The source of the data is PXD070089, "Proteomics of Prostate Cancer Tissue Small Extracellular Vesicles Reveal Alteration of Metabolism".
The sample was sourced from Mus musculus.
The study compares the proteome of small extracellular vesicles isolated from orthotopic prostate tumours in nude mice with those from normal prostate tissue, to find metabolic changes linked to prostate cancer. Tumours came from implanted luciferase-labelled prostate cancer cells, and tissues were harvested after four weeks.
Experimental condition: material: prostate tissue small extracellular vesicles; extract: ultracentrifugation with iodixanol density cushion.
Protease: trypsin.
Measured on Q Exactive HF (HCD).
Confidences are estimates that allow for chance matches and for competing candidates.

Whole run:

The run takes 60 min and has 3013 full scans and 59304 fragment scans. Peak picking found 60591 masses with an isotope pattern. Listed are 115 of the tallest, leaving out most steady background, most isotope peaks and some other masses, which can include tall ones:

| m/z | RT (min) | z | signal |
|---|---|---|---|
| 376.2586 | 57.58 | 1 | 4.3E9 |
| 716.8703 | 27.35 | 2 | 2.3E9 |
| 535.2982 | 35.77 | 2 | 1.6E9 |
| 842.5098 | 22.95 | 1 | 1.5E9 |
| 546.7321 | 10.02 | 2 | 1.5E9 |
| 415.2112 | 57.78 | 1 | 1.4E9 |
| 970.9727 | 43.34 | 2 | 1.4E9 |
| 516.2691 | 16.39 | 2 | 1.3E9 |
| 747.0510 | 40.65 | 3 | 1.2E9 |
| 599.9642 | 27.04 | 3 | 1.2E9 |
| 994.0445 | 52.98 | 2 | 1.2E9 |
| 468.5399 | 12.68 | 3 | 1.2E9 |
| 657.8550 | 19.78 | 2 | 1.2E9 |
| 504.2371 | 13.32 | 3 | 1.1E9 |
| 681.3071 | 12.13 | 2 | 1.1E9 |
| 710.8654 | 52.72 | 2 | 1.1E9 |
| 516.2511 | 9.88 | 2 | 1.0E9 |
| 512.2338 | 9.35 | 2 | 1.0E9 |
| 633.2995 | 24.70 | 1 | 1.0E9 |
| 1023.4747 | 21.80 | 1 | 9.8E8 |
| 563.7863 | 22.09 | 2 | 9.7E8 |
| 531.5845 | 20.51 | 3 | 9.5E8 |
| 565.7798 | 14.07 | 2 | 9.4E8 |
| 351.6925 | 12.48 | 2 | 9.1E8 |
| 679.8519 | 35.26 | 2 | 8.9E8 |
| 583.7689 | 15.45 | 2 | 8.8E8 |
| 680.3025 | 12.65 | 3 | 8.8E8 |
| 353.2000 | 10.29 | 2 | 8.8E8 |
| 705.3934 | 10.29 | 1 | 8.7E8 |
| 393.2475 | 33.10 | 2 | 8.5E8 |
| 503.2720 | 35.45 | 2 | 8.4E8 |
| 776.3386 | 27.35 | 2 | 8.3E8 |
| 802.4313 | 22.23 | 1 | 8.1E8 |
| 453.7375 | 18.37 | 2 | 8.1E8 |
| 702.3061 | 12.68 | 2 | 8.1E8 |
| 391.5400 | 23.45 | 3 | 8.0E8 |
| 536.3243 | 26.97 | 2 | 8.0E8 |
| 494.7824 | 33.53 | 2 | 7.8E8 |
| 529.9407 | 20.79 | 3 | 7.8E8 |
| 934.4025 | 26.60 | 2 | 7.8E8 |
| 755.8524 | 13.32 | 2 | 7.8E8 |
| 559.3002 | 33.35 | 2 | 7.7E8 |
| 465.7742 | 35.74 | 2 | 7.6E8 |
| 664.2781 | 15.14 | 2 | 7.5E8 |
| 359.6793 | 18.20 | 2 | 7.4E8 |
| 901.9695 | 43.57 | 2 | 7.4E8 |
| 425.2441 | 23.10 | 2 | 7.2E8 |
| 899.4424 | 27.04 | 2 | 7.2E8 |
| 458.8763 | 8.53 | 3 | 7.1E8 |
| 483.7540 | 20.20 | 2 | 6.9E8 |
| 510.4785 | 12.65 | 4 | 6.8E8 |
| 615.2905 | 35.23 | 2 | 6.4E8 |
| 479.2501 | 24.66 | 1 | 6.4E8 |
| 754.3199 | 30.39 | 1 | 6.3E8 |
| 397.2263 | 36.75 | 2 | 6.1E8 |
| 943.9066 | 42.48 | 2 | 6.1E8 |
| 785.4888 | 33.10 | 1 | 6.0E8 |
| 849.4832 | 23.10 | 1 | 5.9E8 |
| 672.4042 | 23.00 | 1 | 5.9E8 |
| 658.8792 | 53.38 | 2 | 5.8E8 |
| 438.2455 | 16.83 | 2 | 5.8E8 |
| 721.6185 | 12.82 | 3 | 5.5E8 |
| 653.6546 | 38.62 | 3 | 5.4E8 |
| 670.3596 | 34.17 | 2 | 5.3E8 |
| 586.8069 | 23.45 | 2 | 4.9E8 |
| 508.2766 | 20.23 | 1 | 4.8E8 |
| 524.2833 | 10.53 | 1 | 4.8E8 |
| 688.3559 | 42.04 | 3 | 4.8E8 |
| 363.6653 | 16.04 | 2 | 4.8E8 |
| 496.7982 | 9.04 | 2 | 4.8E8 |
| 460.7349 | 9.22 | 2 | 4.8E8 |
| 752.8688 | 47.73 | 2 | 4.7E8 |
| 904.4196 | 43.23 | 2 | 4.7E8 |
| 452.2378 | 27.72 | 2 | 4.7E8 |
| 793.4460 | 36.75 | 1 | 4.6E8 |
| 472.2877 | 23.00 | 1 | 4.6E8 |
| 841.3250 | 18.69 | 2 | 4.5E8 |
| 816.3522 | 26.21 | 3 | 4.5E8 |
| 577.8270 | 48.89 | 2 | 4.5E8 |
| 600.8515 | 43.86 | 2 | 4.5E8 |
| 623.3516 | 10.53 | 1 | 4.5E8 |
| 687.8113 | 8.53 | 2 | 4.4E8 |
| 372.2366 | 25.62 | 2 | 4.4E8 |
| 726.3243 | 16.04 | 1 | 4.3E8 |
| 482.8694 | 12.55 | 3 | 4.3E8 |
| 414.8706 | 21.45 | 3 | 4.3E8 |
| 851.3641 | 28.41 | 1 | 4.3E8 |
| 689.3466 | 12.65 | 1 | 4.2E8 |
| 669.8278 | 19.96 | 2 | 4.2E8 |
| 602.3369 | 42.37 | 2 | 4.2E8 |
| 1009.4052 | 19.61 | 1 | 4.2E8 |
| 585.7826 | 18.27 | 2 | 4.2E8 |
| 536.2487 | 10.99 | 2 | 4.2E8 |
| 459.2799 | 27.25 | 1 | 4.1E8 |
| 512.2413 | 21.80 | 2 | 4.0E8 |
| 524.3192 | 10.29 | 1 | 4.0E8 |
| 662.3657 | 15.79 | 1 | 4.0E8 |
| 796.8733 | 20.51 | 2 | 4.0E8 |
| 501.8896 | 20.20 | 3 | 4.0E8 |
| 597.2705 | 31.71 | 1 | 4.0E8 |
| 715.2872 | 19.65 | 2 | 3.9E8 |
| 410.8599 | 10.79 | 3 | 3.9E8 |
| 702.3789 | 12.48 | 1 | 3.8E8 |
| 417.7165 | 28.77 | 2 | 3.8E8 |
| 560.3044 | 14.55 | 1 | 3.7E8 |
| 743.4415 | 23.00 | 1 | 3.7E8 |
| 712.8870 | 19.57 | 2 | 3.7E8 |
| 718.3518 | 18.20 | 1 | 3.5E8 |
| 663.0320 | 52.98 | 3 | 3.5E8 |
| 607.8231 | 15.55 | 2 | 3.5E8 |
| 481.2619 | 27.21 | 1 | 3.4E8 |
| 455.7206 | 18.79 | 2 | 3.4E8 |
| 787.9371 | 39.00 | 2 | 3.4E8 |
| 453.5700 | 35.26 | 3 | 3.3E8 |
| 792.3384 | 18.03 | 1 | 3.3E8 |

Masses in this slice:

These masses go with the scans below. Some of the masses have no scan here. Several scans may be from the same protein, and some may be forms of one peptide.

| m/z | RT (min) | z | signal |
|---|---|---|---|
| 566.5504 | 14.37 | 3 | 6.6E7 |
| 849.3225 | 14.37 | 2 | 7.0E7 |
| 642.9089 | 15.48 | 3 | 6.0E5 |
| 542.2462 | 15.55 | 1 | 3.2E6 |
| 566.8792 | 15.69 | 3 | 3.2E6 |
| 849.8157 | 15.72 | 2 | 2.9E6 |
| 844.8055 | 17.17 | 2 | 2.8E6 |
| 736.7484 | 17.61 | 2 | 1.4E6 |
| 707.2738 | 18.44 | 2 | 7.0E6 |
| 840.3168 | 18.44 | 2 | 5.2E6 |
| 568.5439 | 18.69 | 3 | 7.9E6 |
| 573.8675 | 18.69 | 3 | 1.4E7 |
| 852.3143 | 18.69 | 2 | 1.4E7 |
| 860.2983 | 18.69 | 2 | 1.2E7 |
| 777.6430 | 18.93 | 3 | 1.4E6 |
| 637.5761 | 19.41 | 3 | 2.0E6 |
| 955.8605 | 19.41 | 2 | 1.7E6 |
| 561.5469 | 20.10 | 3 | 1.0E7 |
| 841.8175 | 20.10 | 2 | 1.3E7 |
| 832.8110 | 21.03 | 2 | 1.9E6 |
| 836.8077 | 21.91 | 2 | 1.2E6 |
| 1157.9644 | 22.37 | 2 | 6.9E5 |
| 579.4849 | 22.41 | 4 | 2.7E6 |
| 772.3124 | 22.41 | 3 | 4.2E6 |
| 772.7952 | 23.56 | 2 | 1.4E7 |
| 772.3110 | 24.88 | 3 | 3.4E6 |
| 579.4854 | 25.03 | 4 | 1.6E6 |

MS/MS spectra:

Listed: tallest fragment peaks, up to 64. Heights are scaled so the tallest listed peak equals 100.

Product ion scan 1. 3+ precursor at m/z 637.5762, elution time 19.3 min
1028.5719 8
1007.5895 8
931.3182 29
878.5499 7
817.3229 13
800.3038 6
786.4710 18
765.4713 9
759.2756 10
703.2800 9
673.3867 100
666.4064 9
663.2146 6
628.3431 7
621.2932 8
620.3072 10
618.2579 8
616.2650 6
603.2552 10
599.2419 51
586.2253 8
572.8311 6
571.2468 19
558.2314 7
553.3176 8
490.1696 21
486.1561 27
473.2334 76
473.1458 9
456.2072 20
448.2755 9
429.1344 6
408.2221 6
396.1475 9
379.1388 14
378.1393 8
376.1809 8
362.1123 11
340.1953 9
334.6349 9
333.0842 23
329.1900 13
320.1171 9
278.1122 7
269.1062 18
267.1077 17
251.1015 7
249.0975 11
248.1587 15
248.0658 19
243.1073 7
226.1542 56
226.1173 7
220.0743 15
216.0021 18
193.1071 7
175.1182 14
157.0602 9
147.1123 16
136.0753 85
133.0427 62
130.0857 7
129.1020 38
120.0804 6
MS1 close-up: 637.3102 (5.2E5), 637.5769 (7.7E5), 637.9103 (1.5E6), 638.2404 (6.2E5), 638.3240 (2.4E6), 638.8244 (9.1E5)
Interpreted peaks: y3 (376.1809); y4 (473.2334); y6 (703.2800); y7 (817.3229); b2 (269.1062); b3 (429.1344); b4 (486.1561); b5 (599.2419); b6 (759.2756); b8 (931.3182); y4-NH3 (456.2072); y7-NH3 (800.3038); a5 (571.2468); internal-C[Carbamidomethyl]GD (333.0842); internal-PKN (340.1953); immonium C(cam) (133.0427); immonium Y (136.0753)
Interpretation: HMC[Carbamidomethyl]GLC[Carbamidomethyl]GDYNDDPKND - 99%

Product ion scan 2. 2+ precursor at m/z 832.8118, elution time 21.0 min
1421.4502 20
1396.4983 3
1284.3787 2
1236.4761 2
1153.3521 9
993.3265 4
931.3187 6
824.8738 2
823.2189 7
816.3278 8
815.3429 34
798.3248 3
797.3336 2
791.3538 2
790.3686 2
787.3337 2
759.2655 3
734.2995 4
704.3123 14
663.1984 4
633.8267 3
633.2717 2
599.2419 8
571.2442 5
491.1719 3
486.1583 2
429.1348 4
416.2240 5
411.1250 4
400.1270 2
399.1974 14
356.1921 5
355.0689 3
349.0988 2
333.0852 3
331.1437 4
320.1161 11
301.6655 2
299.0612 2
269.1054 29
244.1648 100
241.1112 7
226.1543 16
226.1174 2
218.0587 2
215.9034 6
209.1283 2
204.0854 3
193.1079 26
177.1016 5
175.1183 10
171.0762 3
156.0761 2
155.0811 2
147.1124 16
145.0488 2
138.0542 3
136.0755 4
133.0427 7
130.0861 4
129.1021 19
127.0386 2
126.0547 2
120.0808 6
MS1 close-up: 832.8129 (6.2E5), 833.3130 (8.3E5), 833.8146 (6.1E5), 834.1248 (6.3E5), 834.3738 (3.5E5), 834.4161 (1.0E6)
Compared with scan 1, this peptide measures about 246.10 Da lighter. Shared peaks include that scan's b2, b3, b4, b5, b6 and b8.
Interpreted peaks: y1 (147.1124); y2 (244.1648); y6 (734.2995); y11 (1236.4761); y12 (1396.4983); b2 (269.1054); b3 (429.1348); b4 (486.1583); b5 (599.2419); b6 (759.2655); b8 (931.3187); b12 (1421.4502); y1-H2O (129.1021); y1-NH3 (130.0861); y2-H2O (226.1543); b3-H2O (411.1250); a2 (241.1112); a5 (571.2442); internal-C[Carbamidomethyl]G (218.0587); internal-C[Carbamidomethyl]GL (331.1437); internal-C[Carbamidomethyl]GD (333.0852); internal-MC[Carbamidomethyl]G (349.0988); internal-C[Carbamidomethyl]GLC[Carbamidomethyl] (491.1719); immonium C(cam) (133.0427); immonium Y (136.0755)
Interpretation: HMC[Carbamidomethyl]GLC[Carbamidomethyl]GDYN[Ammonia-loss]DDPK - 70%; none of these - 30%

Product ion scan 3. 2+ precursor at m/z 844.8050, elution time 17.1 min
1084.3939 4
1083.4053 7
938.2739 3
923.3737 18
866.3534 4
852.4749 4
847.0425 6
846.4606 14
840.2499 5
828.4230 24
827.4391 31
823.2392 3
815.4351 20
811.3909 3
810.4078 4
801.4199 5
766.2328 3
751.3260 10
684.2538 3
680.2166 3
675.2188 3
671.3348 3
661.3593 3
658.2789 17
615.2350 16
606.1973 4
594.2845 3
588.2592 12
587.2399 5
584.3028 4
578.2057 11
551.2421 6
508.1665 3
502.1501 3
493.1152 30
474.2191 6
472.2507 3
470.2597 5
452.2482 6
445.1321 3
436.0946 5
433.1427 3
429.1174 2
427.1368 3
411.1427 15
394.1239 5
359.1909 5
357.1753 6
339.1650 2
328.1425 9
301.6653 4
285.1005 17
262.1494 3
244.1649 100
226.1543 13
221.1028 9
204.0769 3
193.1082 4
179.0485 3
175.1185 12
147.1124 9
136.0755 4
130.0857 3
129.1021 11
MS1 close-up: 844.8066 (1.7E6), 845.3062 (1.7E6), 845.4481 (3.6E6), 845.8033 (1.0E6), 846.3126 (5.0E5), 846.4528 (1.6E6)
Interpreted peaks: y1 (147.1124); y2 (244.1649); y3 (359.1909); y4 (474.2191); y5 (588.2592); y6 (751.3260); y7 (866.3534); y8 (923.3737); y9 (1083.4053); b2 (285.1005); b3 (436.0946); b4 (493.1152); b5 (606.1973); b6 (766.2328); b7 (823.2392); b8 (938.2739); y1-H2O (129.1021); y1-NH3 (130.0857); y2-H2O (226.1543); b2-CH4SO (221.1028); b4-CH4SO (429.1174); a5 (578.2057); internal-DYND (508.1665); immonium Y (136.0755)
Interpretation: HM[Oxidation]C[Trioxidation]GLC[Carbamidomethyl]GDYNDDPK - 90%

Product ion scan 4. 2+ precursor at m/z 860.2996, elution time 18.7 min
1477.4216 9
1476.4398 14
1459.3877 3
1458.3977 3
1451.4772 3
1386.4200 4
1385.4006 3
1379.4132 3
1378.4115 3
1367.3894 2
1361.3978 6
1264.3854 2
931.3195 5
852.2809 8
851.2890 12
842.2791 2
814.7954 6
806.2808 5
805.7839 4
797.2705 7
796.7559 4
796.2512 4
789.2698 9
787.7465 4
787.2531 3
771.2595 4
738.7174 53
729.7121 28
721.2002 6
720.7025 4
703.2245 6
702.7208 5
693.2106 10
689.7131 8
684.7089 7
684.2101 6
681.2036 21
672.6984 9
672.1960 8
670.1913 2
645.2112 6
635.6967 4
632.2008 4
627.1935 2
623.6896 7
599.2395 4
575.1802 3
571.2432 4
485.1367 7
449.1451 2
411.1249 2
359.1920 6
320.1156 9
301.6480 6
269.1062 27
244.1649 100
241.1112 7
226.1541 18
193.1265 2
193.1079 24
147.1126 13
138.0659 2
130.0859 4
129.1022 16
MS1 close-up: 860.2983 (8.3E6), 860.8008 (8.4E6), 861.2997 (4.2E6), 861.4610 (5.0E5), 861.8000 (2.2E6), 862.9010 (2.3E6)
Compared with scan 3, this peptide measures about 30.99 Da heavier. Shared peaks include that scan's y1, y2 and y3.
Interpreted peaks: y1 (147.1126); y2 (244.1649); y3 (359.1920); y12 (1451.4772); b2 (269.1062); b5 (599.2395); b8^2+ (485.1367); b10^2+ (623.6896); b11 (1361.3978); b11^2+ (681.2036); b12 (1476.4398); b12^2+ (738.7174); y1-H2O (129.1022); y1-NH3 (130.0859); y2-H2O (226.1541); b3-H2O (411.1249); b11-H2O^2+ (672.1960); b12-NH3 (1459.3877); b12-H2O^2+ (729.7121); a2 (241.1112); a5 (571.2432); p-H2O^2+ (851.2890); b11-H2O^2+ 13C (672.6984)
Interpretation: HMC[Carbamidomethyl]GLC[Carbamidomethyl]GDYNDDPK with a calcium ion in place of two protons (+37.947 Da); the site is not settled - 90%

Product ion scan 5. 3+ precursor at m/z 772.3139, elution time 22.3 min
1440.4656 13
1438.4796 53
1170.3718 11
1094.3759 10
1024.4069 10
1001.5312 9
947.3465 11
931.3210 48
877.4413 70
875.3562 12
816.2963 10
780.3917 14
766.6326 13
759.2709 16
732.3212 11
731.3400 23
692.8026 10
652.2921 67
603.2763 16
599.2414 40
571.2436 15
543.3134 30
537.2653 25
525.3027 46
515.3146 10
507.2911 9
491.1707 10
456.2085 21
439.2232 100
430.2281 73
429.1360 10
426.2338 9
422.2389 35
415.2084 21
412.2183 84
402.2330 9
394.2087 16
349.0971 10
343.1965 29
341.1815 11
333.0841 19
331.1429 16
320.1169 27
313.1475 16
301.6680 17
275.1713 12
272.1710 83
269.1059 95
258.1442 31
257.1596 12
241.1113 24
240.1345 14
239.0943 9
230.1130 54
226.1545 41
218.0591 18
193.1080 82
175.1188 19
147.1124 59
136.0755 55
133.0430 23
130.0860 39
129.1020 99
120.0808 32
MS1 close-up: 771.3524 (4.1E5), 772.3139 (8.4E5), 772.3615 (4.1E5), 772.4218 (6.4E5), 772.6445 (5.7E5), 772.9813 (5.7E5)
Relative to scan 1, the neutral mass is about 404.21 Da heavier. Recurring here: scan 1's b2, b3, b5, b6 and b8. Moved by the same mass: that scan's y3 to 780.3917 (y6 here), y4 to 877.4413 (y7 here).
Interpreted peaks: y1 (147.1124); y2 (275.1713); y3 (422.2389); y4 (537.2653); y5 (652.2921); y6 (780.3917); y7 (877.4413); y7^2+ (439.2232); y11^2+ (692.8026); b2 (269.1059); b3 (429.1360); b5 (599.2414); b6 (759.2709); b7 (816.2963); b8 (931.3210); b9 (1094.3759); b12 (1438.4796); b16^2+ (947.3465); y1-H2O (129.1020); y1-NH3 (130.0860); y2-H2O (257.1596); y2-NH3 (258.1442); a2 (241.1113); a5 (571.2436); p-NH3^3+ (766.6326); internal-C[Carbamidomethyl]G (218.0591); internal-PK (226.1545); internal-C[Carbamidomethyl]GL (331.1429); internal-C[Carbamidomethyl]GD (333.0841); internal-DPK (341.1815); internal-MC[Carbamidomethyl]G (349.0971); internal-DDPK (456.2085); internal-C[Carbamidomethyl]GLC[Carbamidomethyl] (491.1707); internal-PKN[Deamidated]DF (603.2763); immonium F (120.0808); immonium C(cam) (133.0430); immonium Y (136.0755)
Interpretation: HMC[Carbamidomethyl]GLC[Carbamidomethyl]GDYNDDPKN[Deamidated]DFQK - 99%

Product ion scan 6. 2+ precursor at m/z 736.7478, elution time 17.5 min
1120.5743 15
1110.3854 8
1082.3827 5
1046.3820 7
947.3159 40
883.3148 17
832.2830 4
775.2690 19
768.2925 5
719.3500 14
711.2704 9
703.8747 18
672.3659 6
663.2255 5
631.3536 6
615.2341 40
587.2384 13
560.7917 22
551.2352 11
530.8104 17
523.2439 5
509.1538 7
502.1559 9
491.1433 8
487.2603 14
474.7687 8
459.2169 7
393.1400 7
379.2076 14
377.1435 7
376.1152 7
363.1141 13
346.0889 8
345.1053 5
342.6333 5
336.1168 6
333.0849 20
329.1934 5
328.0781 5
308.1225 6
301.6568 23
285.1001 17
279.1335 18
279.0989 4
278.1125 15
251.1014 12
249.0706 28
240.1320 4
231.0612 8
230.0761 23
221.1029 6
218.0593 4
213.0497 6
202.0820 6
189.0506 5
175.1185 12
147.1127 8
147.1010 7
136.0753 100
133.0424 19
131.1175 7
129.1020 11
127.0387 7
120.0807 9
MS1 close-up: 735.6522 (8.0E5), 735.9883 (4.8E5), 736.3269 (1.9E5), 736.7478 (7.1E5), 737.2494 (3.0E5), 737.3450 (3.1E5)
Interpreted peaks: y2 (249.0706); y3 (363.1141); b2 (285.1001); b4 (502.1559); b5 (615.2341); b6 (775.2690); b7 (832.2830); b8 (947.3159); b9 (1110.3854); y2-H2O (231.0612); y3-H2O (345.1053); y3-NH3 (346.0889); y4-NH3 (509.1538); b2-CH4SO (221.1029); b5-CH4SO (551.2352); b6-CH4SO (711.2704); b7-CH4SO (768.2925); b8-CH4SO (883.3148); b9-CH4SO (1046.3820); a5 (587.2384); a9 (1082.3827); internal-C[Carbamidomethyl]GD (333.0849); internal-GDY (336.1168); internal-DYN (393.1400); immonium C(cam) (133.0424); immonium Y (136.0753)
Interpretation: HM[Oxidation]C[Carbamidomethyl]GLC[Carbamidomethyl]GDYNDD - 98%

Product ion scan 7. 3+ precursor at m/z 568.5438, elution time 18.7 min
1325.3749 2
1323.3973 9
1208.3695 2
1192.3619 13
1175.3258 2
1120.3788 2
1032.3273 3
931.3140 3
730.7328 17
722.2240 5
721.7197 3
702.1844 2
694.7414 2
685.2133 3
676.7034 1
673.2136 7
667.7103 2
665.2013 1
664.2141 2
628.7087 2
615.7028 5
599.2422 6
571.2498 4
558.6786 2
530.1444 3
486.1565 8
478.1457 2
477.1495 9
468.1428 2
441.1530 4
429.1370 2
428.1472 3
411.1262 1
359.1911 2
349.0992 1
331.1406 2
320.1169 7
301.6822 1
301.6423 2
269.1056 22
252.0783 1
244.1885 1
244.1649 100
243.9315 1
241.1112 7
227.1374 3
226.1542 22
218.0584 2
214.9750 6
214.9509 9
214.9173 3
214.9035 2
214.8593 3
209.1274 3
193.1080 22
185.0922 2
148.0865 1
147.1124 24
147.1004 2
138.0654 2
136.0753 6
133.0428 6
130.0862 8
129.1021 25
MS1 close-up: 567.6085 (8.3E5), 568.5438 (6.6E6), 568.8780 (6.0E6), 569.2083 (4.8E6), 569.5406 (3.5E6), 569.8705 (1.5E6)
Compared with scan 4, the neutral mass is about 15.98 Da lighter. Shared peaks include scan 4's b2, b5, y1, y2 and y3. Shifted by that mass, divided by the ion's charge: that scan's b8^2+ to 477.1495, b10^2+ to 615.7028, b11^2+ to 673.2136, b12^2+ to 730.7328.
Interpreted peaks: y1 (147.1124); y2 (244.1649); y3 (359.1911); b2 (269.1056); b3 (429.1370); b4 (486.1565); b5 (599.2422); b8^2+ (477.1495); b9^2+ (558.6786); b10^2+ (615.7028); b11^2+ (673.2136); b12^2+ (730.7328); y1-H2O (129.1021); y1-NH3 (130.0862); y2-H2O (226.1542); y2-NH3 (227.1374); b3-H2O (411.1262); b4-H2O (468.1428); b11-H2O^2+ (664.2141); b12-H2O^2+ (721.7197); b12-NH3^2+ (722.2240); a2 (241.1112); a5 (571.2498); internal-C[Carbamidomethyl]G (218.0584); internal-C[Carbamidomethyl]GL (331.1406); internal-MC[Carbamidomethyl]G (349.0992); internal-D[Cation:Na]YND (530.1444); immonium C(cam) (133.0428); immonium Y (136.0753)
Interpretation: HMC[Carbamidomethyl]GLC[Carbamidomethyl]GDYNDDPK and a sodium ion in place of a proton (+21.982 Da), position not fixed by the fragments - 90%

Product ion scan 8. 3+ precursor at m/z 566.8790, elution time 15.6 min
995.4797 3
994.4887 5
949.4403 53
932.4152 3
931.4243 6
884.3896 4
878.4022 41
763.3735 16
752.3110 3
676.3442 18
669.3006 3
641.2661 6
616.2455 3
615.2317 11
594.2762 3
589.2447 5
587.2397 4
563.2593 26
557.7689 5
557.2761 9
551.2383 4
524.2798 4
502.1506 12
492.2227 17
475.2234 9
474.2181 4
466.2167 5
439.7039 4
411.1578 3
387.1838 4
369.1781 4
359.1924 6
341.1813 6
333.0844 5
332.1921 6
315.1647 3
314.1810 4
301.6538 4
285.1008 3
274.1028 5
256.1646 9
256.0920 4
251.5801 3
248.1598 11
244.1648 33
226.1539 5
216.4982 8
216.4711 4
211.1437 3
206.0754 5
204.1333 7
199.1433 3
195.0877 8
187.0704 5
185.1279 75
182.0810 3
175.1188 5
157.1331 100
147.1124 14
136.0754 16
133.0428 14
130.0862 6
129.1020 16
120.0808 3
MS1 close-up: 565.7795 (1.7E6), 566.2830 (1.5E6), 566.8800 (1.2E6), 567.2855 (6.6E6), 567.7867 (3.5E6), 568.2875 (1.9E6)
Compared with scan 3, the neutral mass is about 10.02 Da heavier. The peaks in common include that scan's b2, y1, y2, y3 and y4.
Interpreted peaks: y1 (147.1124); y2 (244.1648); y3 (359.1924); y4 (474.2181); y5 (589.2447); y6 (752.3110); b2 (285.1008); b4 (502.1506); b4^2+ (251.5801); b5 (615.2317); y1-H2O (129.1020); y1-NH3 (130.0862); y2-H2O (226.1539); y3-H2O (341.1813); b5-CH4SO (551.2383); a5 (587.2397); immonium C(cam) (133.0428); immonium Y (136.0754)
Interpretation: HM[Oxidation]C[Carbamidomethyl]GLC[Carbamidomethyl]GDYN[Deamidated]DDPK - 98%

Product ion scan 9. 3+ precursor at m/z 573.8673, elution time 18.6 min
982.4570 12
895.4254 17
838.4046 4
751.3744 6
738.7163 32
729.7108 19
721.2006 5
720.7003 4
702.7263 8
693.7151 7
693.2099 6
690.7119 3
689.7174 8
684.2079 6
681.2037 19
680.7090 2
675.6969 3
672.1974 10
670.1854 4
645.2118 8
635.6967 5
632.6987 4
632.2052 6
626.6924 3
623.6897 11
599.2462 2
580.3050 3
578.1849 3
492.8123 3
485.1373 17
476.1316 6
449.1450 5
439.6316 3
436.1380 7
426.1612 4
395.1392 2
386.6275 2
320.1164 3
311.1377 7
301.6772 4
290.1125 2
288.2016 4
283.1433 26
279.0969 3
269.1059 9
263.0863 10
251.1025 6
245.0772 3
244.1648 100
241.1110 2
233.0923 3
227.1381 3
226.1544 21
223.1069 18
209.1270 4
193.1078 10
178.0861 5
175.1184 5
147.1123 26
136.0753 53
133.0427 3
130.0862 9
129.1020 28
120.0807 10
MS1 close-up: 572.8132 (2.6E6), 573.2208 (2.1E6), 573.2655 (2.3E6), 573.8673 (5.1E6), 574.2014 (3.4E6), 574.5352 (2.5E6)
The same neutral mass as scan 4, at another charge and at about the same time. Shared peaks include scan 4's b2, b5, b8^2+, b10^2+, b11^2+, b12^2+, y1 and y2.
Interpreted peaks: y1 (147.1123); y2 (244.1648); b2 (269.1059); b5 (599.2462); b8^2+ (485.1373); b10^2+ (623.6897); b11^2+ (681.2037); b12^2+ (738.7163); y1-H2O (129.1020); y1-NH3 (130.0862); y2-H2O (226.1544); y2-NH3 (227.1381); b8-H2O^2+ (476.1316); b11-H2O^2+ (672.1974); b12-H2O^2+ (729.7108); a2 (241.1110); immonium C(cam) (133.0427); immonium Y (136.0753)
Interpretation: HMC[Carbamidomethyl]GLC[Carbamidomethyl]GDYNDDPK plus a calcium ion in place of two protons (+37.947 Da), site not determined - 90%

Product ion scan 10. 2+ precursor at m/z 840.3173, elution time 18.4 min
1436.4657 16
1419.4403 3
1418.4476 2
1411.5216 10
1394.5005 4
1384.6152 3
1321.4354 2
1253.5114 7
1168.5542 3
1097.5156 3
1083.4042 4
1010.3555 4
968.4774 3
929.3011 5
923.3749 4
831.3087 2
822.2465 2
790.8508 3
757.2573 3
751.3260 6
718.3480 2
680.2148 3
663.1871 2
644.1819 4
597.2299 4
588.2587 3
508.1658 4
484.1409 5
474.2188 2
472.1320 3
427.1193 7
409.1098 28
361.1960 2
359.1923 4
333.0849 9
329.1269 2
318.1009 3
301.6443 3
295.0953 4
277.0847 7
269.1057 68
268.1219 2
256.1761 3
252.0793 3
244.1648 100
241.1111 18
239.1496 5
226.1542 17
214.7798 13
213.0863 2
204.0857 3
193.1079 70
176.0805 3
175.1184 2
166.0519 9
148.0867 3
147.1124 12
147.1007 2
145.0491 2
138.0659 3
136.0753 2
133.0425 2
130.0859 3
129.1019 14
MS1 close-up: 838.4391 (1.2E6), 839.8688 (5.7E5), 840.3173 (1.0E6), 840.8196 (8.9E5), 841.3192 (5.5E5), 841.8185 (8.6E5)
Interpreted peaks: no ion series assigned
Interpretation: none found

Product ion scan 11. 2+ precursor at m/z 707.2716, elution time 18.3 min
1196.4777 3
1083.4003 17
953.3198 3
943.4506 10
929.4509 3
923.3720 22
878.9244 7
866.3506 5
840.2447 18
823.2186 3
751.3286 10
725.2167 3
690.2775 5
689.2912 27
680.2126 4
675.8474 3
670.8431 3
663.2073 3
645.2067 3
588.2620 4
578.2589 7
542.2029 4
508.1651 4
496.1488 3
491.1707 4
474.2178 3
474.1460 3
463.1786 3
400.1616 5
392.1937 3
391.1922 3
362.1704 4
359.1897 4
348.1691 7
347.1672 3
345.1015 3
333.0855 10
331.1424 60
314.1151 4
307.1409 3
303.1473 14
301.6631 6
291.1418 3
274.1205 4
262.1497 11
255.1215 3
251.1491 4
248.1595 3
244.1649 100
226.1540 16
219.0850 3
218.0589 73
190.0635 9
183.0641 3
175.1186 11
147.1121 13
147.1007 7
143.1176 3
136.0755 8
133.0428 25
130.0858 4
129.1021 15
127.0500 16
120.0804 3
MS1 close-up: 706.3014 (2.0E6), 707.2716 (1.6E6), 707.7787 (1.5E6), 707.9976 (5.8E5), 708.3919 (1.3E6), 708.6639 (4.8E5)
Compared with scan 7, the neutral mass is about 290.08 Da lighter. The peaks in common include scan 7's y1, y2 and y3.
Interpreted peaks: y1 (147.1121); y2 (244.1649); y3 (359.1897); y4 (474.2178); y5 (588.2620); y6 (751.3286); y7 (866.3506); y8 (923.3720); y9 (1083.4003); y9^2+ (542.2029); y10 (1196.4777); b2 (218.0589); b3 (331.1424); b4 (491.1707); y1-H2O (129.1021); y1-NH3 (130.0858); y2-H2O (226.1540); b6-H2O (645.2067); a1 (133.0428); a2 (190.0635); a3 (303.1473); a4 (463.1786); internal-LC[Carbamidomethyl] (274.1205); internal-C[Carbamidomethyl]GD (333.0855); internal-NDD (345.1015); internal-C[Carbamidomethyl]GDY (496.1488); internal-DYND (508.1651); immonium Y (136.0755)
Interpretation: C[Carbamidomethyl]GLC[Carbamidomethyl]GDYNDDPK - 99%

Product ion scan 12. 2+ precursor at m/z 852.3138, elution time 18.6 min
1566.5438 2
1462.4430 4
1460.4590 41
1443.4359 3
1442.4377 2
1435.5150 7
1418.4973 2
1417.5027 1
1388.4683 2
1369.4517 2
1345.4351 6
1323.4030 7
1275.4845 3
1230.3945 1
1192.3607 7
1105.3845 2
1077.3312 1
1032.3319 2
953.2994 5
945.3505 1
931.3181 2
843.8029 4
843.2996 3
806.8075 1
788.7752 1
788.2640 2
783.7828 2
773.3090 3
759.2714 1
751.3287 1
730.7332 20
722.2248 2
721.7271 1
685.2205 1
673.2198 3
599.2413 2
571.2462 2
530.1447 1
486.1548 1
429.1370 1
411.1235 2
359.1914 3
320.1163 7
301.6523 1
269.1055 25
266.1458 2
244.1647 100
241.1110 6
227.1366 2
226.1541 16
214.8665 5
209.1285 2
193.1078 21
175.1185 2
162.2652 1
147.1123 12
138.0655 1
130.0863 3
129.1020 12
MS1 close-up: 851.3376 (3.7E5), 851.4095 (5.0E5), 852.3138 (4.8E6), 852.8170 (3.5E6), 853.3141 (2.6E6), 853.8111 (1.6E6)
Same neutral mass as scan 7, in a different charge state and at about the same time. The peaks in common include that scan's b3, b4, b5, b11^2+, b12^2+, y1, y2 and y3.
Interpreted peaks: y1 (147.1123); y2 (244.1647); y3 (359.1914); y6 (751.3287); y8 (945.3505); y9 (1105.3845); y11 (1275.4845); y12 (1435.5150); y13^2+ (783.7828); b2 (269.1055); b3 (429.1370); b4 (486.1548); b5 (599.2413); b6 (759.2714); b8 (953.2994); b11 (1345.4351); b11^2+ (673.2198); b12 (1460.4590); b12^2+ (730.7332); y1-H2O (129.1020); y1-NH3 (130.0863); y2-H2O (226.1541); y2-NH3 (227.1366); y12-H2O (1417.5027); y12-NH3 (1418.4973); b3-H2O (411.1235); b12-H2O (1442.4377); b12-NH3 (1443.4359); b12-H2O^2+ (721.7271); b12-NH3^2+ (722.2248); a2 (241.1110); a5 (571.2462); p-H2O^2+ (843.2996); p-NH3^2+ (843.8029); internal-D[Cation:Na]YND (530.1447)
Interpretation: HMC[Carbamidomethyl]GLC[Carbamidomethyl]GDYNDDPK and a sodium ion in place of a proton (+21.982 Da), position not fixed by the fragments - 90%

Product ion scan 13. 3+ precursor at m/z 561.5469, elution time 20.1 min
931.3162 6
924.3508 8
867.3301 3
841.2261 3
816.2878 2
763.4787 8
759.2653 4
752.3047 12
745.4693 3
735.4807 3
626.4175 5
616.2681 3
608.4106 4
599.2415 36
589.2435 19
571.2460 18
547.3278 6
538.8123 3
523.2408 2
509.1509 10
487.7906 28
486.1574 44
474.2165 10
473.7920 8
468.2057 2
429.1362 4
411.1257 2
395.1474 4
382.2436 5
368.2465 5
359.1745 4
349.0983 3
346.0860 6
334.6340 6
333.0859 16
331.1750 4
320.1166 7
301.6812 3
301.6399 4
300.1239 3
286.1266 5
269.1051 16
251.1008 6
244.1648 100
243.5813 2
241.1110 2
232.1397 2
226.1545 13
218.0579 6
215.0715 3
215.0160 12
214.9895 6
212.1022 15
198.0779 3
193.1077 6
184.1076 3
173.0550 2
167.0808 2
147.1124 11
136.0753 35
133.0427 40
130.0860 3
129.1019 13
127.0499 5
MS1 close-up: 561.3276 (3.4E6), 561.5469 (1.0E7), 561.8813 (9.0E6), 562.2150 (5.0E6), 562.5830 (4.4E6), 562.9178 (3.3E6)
Against scan 8, the neutral mass is about 16.00 Da lighter. Shared peaks include that scan's y1, y2, y4, y5 and y6. Moved by the same mass, divided by the ion's charge: that scan's b2 to 269.1051, b4 to 486.1574, b4^2+ to 243.5813, b5 to 599.2415.
Interpreted peaks: y1 (147.1124); y2 (244.1648); y4 (474.2165); y5 (589.2435); y6 (752.3047); y7 (867.3301); y8 (924.3508); b2 (269.1051); b3 (429.1362); b3^2+ (215.0715); b4 (486.1574); b4^2+ (243.5813); b5 (599.2415); b5^2+ (300.1239); b6 (759.2653); b7 (816.2878); b8 (931.3162); y1-H2O (129.1019); y1-NH3 (130.0860); y2-H2O (226.1545); b3-H2O (411.1257); a2 (241.1110); a5 (571.2460); internal-GD (173.0550); internal-C[Carbamidomethyl]G (218.0579); internal-C[Carbamidomethyl]GD (333.0859); internal-N[Deamidated]DD (346.0860); internal-MC[Carbamidomethyl]G (349.0983); internal-DYN[Deamidated]D (509.1509); immonium C(cam) (133.0427); immonium Y (136.0753)
Interpretation: HMC[Carbamidomethyl]GLC[Carbamidomethyl]GDYN[Deamidated]DDPK - 99%

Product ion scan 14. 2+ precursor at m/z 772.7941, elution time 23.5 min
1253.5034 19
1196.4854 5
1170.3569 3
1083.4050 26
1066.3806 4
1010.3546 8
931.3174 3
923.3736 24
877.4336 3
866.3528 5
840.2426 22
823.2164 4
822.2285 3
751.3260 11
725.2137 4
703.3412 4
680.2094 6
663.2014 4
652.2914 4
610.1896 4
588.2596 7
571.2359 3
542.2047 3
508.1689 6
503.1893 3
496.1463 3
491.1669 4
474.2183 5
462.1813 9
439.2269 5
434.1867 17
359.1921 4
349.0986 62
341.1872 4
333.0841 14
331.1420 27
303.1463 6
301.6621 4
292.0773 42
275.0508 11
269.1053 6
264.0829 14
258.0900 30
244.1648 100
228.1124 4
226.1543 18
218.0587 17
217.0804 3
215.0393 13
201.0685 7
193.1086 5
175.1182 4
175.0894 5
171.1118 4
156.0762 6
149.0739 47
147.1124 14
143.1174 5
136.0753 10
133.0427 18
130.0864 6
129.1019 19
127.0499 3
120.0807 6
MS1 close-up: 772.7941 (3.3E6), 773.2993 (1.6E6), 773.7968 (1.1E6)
Against scan 11, this peptide measures about 131.04 Da heavier. Recurring here: scan 11's y4, y5, y6, y7, y8, y9, y9^2+ and y10. Moved by the same mass: that scan's b2 to 349.0986 (b3 here), b3 to 462.1813 (b4 here).
Interpreted peaks: y1 (147.1124); y2 (244.1648); y3 (359.1921); y4 (474.2183); y5 (588.2596); y6 (751.3260); y7 (866.3528); y8 (923.3736); y9 (1083.4050); y9^2+ (542.2047); y10 (1196.4854); y11 (1253.5034); b2 (292.0773); b3 (349.0986); b4 (462.1813); y1-H2O (129.1019); y1-NH3 (130.0864); y2-H2O (226.1543); y5-NH3 (571.2359); y9-NH3 (1066.3806); a2 (264.0829); a4 (434.1867); internal-GL-CO (143.1174); internal-GL (171.1118); internal-C[Carbamidomethyl]G (218.0587); internal-C[Carbamidomethyl]GL (331.1420); internal-C[Carbamidomethyl]GD (333.0841); internal-C[Carbamidomethyl]GDY (496.1463); internal-DYND (508.1689); immonium C(cam) (133.0427); immonium Y (136.0753)
Interpretation: MC[Carbamidomethyl]GLC[Carbamidomethyl]GDYNDDPK - 99%

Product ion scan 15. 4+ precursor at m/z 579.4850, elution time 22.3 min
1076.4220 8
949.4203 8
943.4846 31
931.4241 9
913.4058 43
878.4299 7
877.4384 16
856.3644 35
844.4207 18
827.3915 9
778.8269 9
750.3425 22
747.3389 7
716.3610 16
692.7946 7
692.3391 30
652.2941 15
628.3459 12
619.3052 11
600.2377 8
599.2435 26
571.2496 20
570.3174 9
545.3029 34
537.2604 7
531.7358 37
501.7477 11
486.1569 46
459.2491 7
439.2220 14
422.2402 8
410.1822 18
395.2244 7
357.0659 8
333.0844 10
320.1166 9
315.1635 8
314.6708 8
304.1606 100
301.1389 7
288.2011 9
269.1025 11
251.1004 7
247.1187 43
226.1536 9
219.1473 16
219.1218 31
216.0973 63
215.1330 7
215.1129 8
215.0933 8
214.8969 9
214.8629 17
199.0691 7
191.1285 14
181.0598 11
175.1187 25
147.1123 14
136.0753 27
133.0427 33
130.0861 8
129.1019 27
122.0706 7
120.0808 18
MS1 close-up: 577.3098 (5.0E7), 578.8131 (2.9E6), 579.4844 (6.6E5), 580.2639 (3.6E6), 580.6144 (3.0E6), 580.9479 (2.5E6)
The same neutral mass as scan 5, in a different charge state and at about the same time. The peaks in common include that scan's b5, y1, y3, y4, y5, y7, y7^2+ and y11^2+.
Interpreted peaks: y1 (147.1123); y3 (422.2402); y4 (537.2604); y5 (652.2941); y7 (877.4384); y7^2+ (439.2220); y11^2+ (692.7946); y13^2+ (778.8269); b2 (269.1025); b4 (486.1569); b5 (599.2435); y1-H2O (129.1019); y1-NH3 (130.0861); b2-H2O (251.1004); a5 (571.2496); internal-C[Carbamidomethyl]GD (333.0844); immonium F (120.0808); immonium C(cam) (133.0427); immonium Y (136.0753)
Interpretation: HMC[Carbamidomethyl]GLC[Carbamidomethyl]GDYNDDPKN[Deamidated]DFQK - 98%

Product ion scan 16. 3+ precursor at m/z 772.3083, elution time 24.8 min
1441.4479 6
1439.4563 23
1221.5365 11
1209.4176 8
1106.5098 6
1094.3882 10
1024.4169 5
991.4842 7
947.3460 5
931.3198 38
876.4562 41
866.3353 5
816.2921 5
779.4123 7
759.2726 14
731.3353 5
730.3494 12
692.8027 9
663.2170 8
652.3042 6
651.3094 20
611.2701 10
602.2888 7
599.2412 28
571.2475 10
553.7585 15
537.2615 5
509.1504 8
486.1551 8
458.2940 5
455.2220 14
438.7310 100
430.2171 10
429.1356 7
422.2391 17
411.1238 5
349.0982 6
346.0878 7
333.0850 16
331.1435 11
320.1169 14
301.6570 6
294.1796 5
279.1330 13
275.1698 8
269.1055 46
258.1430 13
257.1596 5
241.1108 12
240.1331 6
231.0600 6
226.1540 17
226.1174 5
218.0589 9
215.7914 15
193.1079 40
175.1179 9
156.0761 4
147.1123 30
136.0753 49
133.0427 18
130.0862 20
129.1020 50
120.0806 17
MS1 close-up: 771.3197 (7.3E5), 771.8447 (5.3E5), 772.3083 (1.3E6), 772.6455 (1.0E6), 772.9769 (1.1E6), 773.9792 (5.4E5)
Same neutral mass as scan 15, at another charge, but 2 min later. A modification may sit on another residue here, which would move the fragments between the two sites. The peaks in common include scan 15's b2, b4, b5, y1, y3, y4 and y11^2+.
Interpreted peaks: y1 (147.1123); y2 (275.1698); y3 (422.2391); y4 (537.2615); y5 (651.3094); y6 (779.4123); y7 (876.4562); y7^2+ (438.7310); y8 (991.4842); y9 (1106.5098); y9^2+ (553.7585); y10 (1221.5365); y10^2+ (611.2701); y11^2+ (692.8027); b2 (269.1055); b3 (429.1356); b4 (486.1551); b5 (599.2412); b6 (759.2726); b7 (816.2921); b8 (931.3198); b9 (1094.3882); b10 (1209.4176); b12 (1439.4563); b16^2+ (947.3460); y1-H2O (129.1020); y1-NH3 (130.0862); y2-H2O (257.1596); y2-NH3 (258.1430); y7-NH3^2+ (430.2171); b3-H2O (411.1238); a2 (241.1108); a5 (571.2475); internal-C[Carbamidomethyl]G (218.0589); internal-PK (226.1540); internal-N[Deamidated]D (231.0600); internal-C[Carbamidomethyl]GL (331.1435); internal-C[Carbamidomethyl]GD (333.0850); internal-N[Deamidated]DD (346.0878); internal-MC[Carbamidomethyl]G (349.0982); internal-DPKN (455.2220); internal-DYN[Deamidated]D (509.1504); internal-PKNDF (602.2888); internal-PKNDFQ (730.3494); immonium F (120.0806); immonium C(cam) (133.0427); immonium Y (136.0753)
Interpretation: HMC[Carbamidomethyl]GLC[Carbamidomethyl]GDYN[Deamidated]DDPKNDFQK - 99%

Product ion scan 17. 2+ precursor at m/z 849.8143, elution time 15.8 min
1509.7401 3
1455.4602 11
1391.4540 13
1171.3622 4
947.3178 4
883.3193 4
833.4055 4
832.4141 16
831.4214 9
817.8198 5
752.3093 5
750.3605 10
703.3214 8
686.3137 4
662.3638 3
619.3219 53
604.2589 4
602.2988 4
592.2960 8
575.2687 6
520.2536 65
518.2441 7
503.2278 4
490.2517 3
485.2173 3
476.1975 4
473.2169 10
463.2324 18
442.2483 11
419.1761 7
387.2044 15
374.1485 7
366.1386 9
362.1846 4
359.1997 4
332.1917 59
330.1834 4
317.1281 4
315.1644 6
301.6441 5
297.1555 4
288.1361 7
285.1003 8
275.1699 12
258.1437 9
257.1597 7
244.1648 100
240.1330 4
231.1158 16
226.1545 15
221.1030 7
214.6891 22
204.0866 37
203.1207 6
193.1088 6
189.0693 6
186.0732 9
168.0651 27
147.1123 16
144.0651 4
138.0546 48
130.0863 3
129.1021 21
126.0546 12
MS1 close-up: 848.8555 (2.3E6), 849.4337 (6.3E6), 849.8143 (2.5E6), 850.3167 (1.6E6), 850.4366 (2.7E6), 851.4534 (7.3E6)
The same neutral mass as scan 8, at another charge and at about the same time. The peaks in common include scan 8's b2, y1, y2 and y6.
Interpreted peaks: y1 (147.1123); y2 (244.1648); y6 (752.3093); b2 (285.1003); b8 (947.3178); b12 (1455.4602); y1-H2O (129.1021); y1-NH3 (130.0863); y2-H2O (226.1545); b2-CH4SO (221.1030); b8-CH4SO (883.3193); b12-CH4SO (1391.4540)
Interpretation: HM[Oxidation]C[Carbamidomethyl]GLC[Carbamidomethyl]GDYN[Deamidated]DDPK - 60%; none of these - 40%

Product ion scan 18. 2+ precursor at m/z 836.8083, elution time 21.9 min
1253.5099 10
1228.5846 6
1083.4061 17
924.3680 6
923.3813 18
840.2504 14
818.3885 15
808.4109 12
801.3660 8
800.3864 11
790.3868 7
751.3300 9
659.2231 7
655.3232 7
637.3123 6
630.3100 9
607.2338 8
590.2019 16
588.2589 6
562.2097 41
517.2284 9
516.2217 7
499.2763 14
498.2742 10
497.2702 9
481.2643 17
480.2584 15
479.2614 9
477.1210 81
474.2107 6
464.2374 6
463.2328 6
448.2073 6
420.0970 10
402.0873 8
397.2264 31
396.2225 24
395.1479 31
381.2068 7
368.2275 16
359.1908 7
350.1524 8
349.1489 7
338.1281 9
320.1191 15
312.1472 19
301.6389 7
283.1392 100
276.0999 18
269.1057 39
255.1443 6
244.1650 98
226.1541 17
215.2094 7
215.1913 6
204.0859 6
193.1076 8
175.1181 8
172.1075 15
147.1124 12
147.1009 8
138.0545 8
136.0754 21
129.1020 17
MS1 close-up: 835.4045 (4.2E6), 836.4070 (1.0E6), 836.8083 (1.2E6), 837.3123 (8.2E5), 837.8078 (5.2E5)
Against scan 3, this peptide measures about 15.99 Da lighter. Recurring here: scan 3's y1, y2, y3, y4, y5, y6, y8 and y9. Moved by the same mass: scan 3's b2 to 269.1057, b3 to 420.0970, b4 to 477.1210, b5 to 590.2019.
Interpreted peaks: y1 (147.1124); y2 (244.1650); y3 (359.1908); y4 (474.2107); y5 (588.2589); y6 (751.3300); y8 (923.3813); y9 (1083.4061); y11 (1253.5099); b2 (269.1057); b3 (420.0970); b4 (477.1210); b5 (590.2019); y1-H2O (129.1020); y2-H2O (226.1541); b3-H2O (402.0873); a5 (562.2097); immonium Y (136.0754)
Interpretation: HMC[Trioxidation]GLC[Carbamidomethyl]GDYNDDPK - 90%

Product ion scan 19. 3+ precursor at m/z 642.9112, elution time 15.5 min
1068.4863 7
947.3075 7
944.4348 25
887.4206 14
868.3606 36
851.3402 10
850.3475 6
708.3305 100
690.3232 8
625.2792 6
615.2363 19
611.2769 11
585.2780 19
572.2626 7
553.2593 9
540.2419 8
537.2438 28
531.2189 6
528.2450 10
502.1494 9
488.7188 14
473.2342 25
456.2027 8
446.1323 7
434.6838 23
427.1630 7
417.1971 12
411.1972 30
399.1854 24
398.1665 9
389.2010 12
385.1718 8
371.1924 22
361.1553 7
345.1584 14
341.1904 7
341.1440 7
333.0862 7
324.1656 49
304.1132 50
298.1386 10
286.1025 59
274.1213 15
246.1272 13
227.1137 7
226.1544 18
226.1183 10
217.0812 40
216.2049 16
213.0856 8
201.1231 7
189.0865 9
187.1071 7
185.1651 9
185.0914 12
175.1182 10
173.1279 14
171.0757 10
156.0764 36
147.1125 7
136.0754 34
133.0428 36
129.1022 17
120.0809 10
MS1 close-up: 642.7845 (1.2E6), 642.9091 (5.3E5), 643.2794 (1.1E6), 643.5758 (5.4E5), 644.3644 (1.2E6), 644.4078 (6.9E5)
Interpreted peaks: y4 (473.2342); b4 (502.1494); b5 (615.2363); b8 (947.3075); y4-NH3 (456.2027); immonium C(cam) (133.0428); immonium Y (136.0754)
Interpretation: HM[Oxidation]C[Carbamidomethyl]GLC[Carbamidomethyl]GDYNDDPKND - 35%; none of these - 65%

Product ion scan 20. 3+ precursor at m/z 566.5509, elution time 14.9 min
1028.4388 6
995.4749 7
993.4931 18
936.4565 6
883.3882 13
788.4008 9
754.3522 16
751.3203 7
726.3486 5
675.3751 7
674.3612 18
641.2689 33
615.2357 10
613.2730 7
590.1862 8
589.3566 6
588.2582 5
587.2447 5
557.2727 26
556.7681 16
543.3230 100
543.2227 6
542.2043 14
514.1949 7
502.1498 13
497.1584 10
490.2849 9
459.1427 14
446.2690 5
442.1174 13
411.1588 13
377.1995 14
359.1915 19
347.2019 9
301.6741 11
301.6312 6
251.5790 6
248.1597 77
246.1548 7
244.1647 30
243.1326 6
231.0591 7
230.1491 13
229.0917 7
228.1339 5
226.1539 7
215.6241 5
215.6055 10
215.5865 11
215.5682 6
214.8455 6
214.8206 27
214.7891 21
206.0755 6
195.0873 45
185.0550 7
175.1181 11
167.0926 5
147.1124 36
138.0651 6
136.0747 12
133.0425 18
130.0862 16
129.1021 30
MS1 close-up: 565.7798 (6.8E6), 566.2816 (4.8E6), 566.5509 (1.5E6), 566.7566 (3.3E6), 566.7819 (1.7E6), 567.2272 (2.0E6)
Against scan 8, this peptide measures about 0.98 Da lighter. Recurring here: that scan's b4, b4^2+, b5, y1, y2 and y3. Shifted by that mass: that scan's y5 to 588.2582, y6 to 751.3203.
Interpreted peaks: y1 (147.1124); y2 (244.1647); y3 (359.1915); y5 (588.2582); y6 (751.3203); y9^2+ (542.2043); b4 (502.1498); b4^2+ (251.5790); b5 (615.2357); y1-H2O (129.1021); y1-NH3 (130.0862); y2-H2O (226.1539); a5 (587.2447); immonium C(cam) (133.0425); immonium Y (136.0747)
Interpretation: HM[Oxidation]C[Carbamidomethyl]GLC[Carbamidomethyl]GDYNDDPK - 99%
Likely interfering peptide: DDNNMPVTAR (2+), giving y1 (175.1181); b2 (231.0591); y2 (246.1548); y3 (347.2019); y4 (446.2690); b4 (459.1427); y5 (543.3230); b5 (590.1862); y6 (674.3612); y7 (788.4008)

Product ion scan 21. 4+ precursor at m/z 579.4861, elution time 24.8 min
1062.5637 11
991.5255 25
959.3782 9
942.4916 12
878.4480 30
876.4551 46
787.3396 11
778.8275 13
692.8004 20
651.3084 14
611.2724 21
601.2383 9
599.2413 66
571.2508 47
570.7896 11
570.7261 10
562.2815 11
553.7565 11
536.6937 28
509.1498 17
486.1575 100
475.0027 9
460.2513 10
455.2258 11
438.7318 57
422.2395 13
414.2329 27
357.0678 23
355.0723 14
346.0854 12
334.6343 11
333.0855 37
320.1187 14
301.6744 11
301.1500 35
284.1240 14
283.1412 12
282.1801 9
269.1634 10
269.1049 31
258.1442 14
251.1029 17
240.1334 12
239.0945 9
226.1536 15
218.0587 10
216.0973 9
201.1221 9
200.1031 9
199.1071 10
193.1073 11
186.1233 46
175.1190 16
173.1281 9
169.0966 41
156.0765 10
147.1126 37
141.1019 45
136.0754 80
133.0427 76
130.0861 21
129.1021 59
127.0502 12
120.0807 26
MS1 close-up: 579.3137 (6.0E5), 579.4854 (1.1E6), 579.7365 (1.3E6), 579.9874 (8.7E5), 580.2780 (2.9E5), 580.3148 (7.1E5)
Same precursor as scan 15, but 3 min later. A modification may sit on another residue here, which would move the fragments between the two sites. The peaks in common include that scan's b2, b4, b5, y1, y3, y11^2+ and y13^2+.
Interpreted peaks: y1 (147.1126); y3 (422.2395); y5 (651.3084); y7 (876.4551); y7^2+ (438.7318); y9^2+ (553.7565); y10^2+ (611.2724); y11^2+ (692.8004); y13^2+ (778.8275); b2 (269.1049); b4 (486.1575); b5 (599.2413); y1-H2O (129.1021); y1-NH3 (130.0861); y2-NH3 (258.1442); a5 (571.2508); internal-C[Carbamidomethyl]GD (333.0855); internal-N[Deamidated]DD (346.0854); internal-DPKN (455.2258); internal-DYN[Deamidated]D (509.1498); immonium F (120.0807); immonium C(cam) (133.0427); immonium Y (136.0754)
Interpretation: HMC[Carbamidomethyl]GLC[Carbamidomethyl]GDYN[Deamidated]DDPKNDFQK - 98%

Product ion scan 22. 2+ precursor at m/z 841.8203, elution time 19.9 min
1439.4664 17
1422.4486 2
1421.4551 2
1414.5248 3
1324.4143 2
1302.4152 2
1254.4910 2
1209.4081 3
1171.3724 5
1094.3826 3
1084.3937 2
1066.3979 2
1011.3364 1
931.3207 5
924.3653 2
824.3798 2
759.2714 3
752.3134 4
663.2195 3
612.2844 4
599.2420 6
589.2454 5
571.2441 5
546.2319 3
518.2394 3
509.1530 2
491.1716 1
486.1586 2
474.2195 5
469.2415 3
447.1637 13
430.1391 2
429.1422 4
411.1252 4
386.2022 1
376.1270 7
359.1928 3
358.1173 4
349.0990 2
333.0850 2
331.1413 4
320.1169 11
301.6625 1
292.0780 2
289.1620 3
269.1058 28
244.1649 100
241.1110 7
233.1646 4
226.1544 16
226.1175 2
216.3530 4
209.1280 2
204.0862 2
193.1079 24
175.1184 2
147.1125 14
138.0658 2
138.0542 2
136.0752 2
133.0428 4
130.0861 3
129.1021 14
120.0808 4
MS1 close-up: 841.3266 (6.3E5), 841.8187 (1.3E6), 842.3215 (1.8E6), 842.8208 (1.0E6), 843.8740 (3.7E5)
Same neutral mass as scan 13, at another charge and at about the same time. Recurring here: scan 13's b6, b8, y1, y2, y4, y5, y6 and y8.
Interpreted peaks: y1 (147.1125); y2 (244.1649); y3 (359.1928); y4 (474.2195); y5 (589.2454); y6 (752.3134); y8 (924.3653); y9 (1084.3937); y11 (1254.4910); y12 (1414.5248); b2 (269.1058); b4 (486.1586); b5 (599.2420); b6 (759.2714); b8 (931.3207); b9 (1094.3826); b10 (1209.4081); b12 (1439.4664); y1-H2O (129.1021); y1-NH3 (130.0861); y2-H2O (226.1544); b3-H2O (411.1252); b12-H2O (1421.4551); b12-NH3 (1422.4486); a2 (241.1110); a5 (571.2441); internal-MC[Carbamidomethyl] (292.0780); internal-C[Carbamidomethyl]GL (331.1413); internal-C[Carbamidomethyl]GD (333.0850); internal-MC[Carbamidomethyl]G (349.0990); internal-C[Carbamidomethyl]GLC[Carbamidomethyl] (491.1716); internal-DYN[Deamidated]D (509.1530); immonium C(cam) (133.0428); immonium Y (136.0752)
Interpretation: HMC[Carbamidomethyl]GLC[Carbamidomethyl]GDYN[Deamidated]DDPK - 99%

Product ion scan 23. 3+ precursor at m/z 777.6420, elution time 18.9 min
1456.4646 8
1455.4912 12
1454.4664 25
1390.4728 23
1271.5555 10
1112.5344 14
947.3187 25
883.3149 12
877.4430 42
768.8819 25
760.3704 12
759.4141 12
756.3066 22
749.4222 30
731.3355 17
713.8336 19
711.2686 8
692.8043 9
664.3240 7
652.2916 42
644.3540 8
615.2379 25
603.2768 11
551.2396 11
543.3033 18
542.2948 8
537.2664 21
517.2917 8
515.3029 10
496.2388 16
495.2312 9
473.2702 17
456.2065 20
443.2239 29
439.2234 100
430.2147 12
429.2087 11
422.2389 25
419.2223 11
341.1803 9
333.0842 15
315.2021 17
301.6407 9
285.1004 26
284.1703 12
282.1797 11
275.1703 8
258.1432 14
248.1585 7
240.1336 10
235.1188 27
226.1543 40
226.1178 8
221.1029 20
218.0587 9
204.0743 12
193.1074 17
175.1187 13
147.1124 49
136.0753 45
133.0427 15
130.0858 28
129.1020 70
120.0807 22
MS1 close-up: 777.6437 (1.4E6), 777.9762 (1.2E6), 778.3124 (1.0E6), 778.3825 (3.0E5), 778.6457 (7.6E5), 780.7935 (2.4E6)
Compared with scan 5, the neutral mass is about 15.98 Da heavier. Recurring here: scan 5's y1, y2, y3, y4, y5, y7, y7^2+ and y11^2+. Moved by the same mass: scan 5's b5 to 615.2379, b8 to 947.3187, b12 to 1454.4664.
Interpreted peaks: y1 (147.1124); y2 (275.1703); y3 (422.2389); y4 (537.2664); y5 (652.2916); y7 (877.4430); y7^2+ (439.2234); y11^2+ (692.8043); b2 (285.1004); b5 (615.2379); b8 (947.3187); b12 (1454.4664); y1-H2O (129.1020); y1-NH3 (130.0858); y2-NH3 (258.1432); y7-H2O^2+ (430.2147); b2-CH4SO (221.1029); b5-CH4SO (551.2396); b6-CH4SO (711.2686); b8-CH4SO (883.3149); b12-CH4SO (1390.4728); p-CH4SO^3+ (756.3066); internal-C[Carbamidomethyl]G (218.0587); internal-PK (226.1543); internal-C[Carbamidomethyl]GD (333.0842); internal-DPK (341.1803); internal-DDPK (456.2065); internal-PKN[Deamidated]DF (603.2768); internal-PKN[Deamidated]DFQ (731.3355); immonium F (120.0807); immonium C(cam) (133.0427); immonium Y (136.0753)
Interpretation: HM[Oxidation]C[Carbamidomethyl]GLC[Carbamidomethyl]GDYNDDPKN[Deamidated]DFQK - 98%

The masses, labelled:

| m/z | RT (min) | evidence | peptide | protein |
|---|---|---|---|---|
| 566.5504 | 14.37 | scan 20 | HM[Oxidation]C[Carbamidomethyl]GLC[Carbamidomethyl]GDYNDDPK | Fcgbpl1 |
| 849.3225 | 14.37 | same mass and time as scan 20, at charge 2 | HM[Oxidation]C[Carbamidomethyl]GLC[Carbamidomethyl]GDYNDDPK | Fcgbpl1 |
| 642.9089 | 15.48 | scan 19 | HM[Oxidation]C[Carbamidomethyl]GLC[Carbamidomethyl]GDYNDDPKND (only a guess) | Fcgbpl1, if the peptide is right |
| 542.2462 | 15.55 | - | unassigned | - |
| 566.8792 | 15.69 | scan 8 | HM[Oxidation]C[Carbamidomethyl]GLC[Carbamidomethyl]GDYN[Deamidated]DDPK | Fcgbpl1 |
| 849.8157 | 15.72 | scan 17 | HM[Oxidation]C[Carbamidomethyl]GLC[Carbamidomethyl]GDYN[Deamidated]DDPK (uncertain) | Fcgbpl1, if the peptide is right |
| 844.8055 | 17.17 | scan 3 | HM[Oxidation]C[Trioxidation]GLC[Carbamidomethyl]GDYNDDPK | Fcgbpl1 |
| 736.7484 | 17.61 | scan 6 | HM[Oxidation]C[Carbamidomethyl]GLC[Carbamidomethyl]GDYNDD | Fcgbpl1 |
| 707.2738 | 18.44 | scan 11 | C[Carbamidomethyl]GLC[Carbamidomethyl]GDYNDDPK | Fcgbpl1 |
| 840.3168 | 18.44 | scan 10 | unassigned | - |
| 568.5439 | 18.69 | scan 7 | HMC[Carbamidomethyl]GLC[Carbamidomethyl]GDYNDDPK with a sodium ion in place of a proton (+21.982 Da); the site is not settled | Fcgbpl1 |
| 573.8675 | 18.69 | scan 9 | HMC[Carbamidomethyl]GLC[Carbamidomethyl]GDYNDDPK with a calcium ion in place of two protons (+37.947 Da) (unlocalised) | Fcgbpl1 |
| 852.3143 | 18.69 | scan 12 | HMC[Carbamidomethyl]GLC[Carbamidomethyl]GDYNDDPK with a sodium ion in place of a proton (+21.982 Da) (unlocalised) | Fcgbpl1 |
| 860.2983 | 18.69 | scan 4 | HMC[Carbamidomethyl]GLC[Carbamidomethyl]GDYNDDPK with a calcium ion in place of two protons (+37.947 Da) (unlocalised) | Fcgbpl1 |
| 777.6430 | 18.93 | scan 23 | HM[Oxidation]C[Carbamidomethyl]GLC[Carbamidomethyl]GDYNDDPKN[Deamidated]DFQK | Fcgbpl1 |
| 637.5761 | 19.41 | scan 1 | HMC[Carbamidomethyl]GLC[Carbamidomethyl]GDYNDDPKND | Fcgbpl1 |
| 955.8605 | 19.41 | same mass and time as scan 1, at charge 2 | HMC[Carbamidomethyl]GLC[Carbamidomethyl]GDYNDDPKND | Fcgbpl1 |
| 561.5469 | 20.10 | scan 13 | HMC[Carbamidomethyl]GLC[Carbamidomethyl]GDYN[Deamidated]DDPK | Fcgbpl1 |
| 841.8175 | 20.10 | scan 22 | HMC[Carbamidomethyl]GLC[Carbamidomethyl]GDYN[Deamidated]DDPK | Fcgbpl1 |
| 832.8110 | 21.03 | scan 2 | HMC[Carbamidomethyl]GLC[Carbamidomethyl]GDYN[Ammonia-loss]DDPK (uncertain) | Fcgbpl1, if the peptide is right |
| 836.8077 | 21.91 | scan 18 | HMC[Trioxidation]GLC[Carbamidomethyl]GDYNDDPK | Fcgbpl1 |
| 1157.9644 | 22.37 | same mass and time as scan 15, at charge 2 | HMC[Carbamidomethyl]GLC[Carbamidomethyl]GDYNDDPKN[Deamidated]DFQK | Fcgbpl1 |
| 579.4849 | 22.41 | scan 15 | HMC[Carbamidomethyl]GLC[Carbamidomethyl]GDYNDDPKN[Deamidated]DFQK | Fcgbpl1 |
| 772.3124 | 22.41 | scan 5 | HMC[Carbamidomethyl]GLC[Carbamidomethyl]GDYNDDPKN[Deamidated]DFQK | Fcgbpl1 |
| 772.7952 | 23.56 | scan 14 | MC[Carbamidomethyl]GLC[Carbamidomethyl]GDYNDDPK | Fcgbpl1 |
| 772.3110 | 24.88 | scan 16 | HMC[Carbamidomethyl]GLC[Carbamidomethyl]GDYN[Deamidated]DDPKNDFQK | Fcgbpl1 |
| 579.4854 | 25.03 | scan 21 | HMC[Carbamidomethyl]GLC[Carbamidomethyl]GDYN[Deamidated]DDPKNDFQK | Fcgbpl1 |

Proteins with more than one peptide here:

- Scans 1, 3, 4, 5, 6, 7, 8, 9, 11, 12, 13, 14, 15, 16, 18, 20, 21, 22 and 23: 6 peptides of Mucin-2 (Fcgbpl1, E9PVG8). These scans cover residues 967-985 of its 2581 residues. Scans 2, 17 and 19 may belong here too.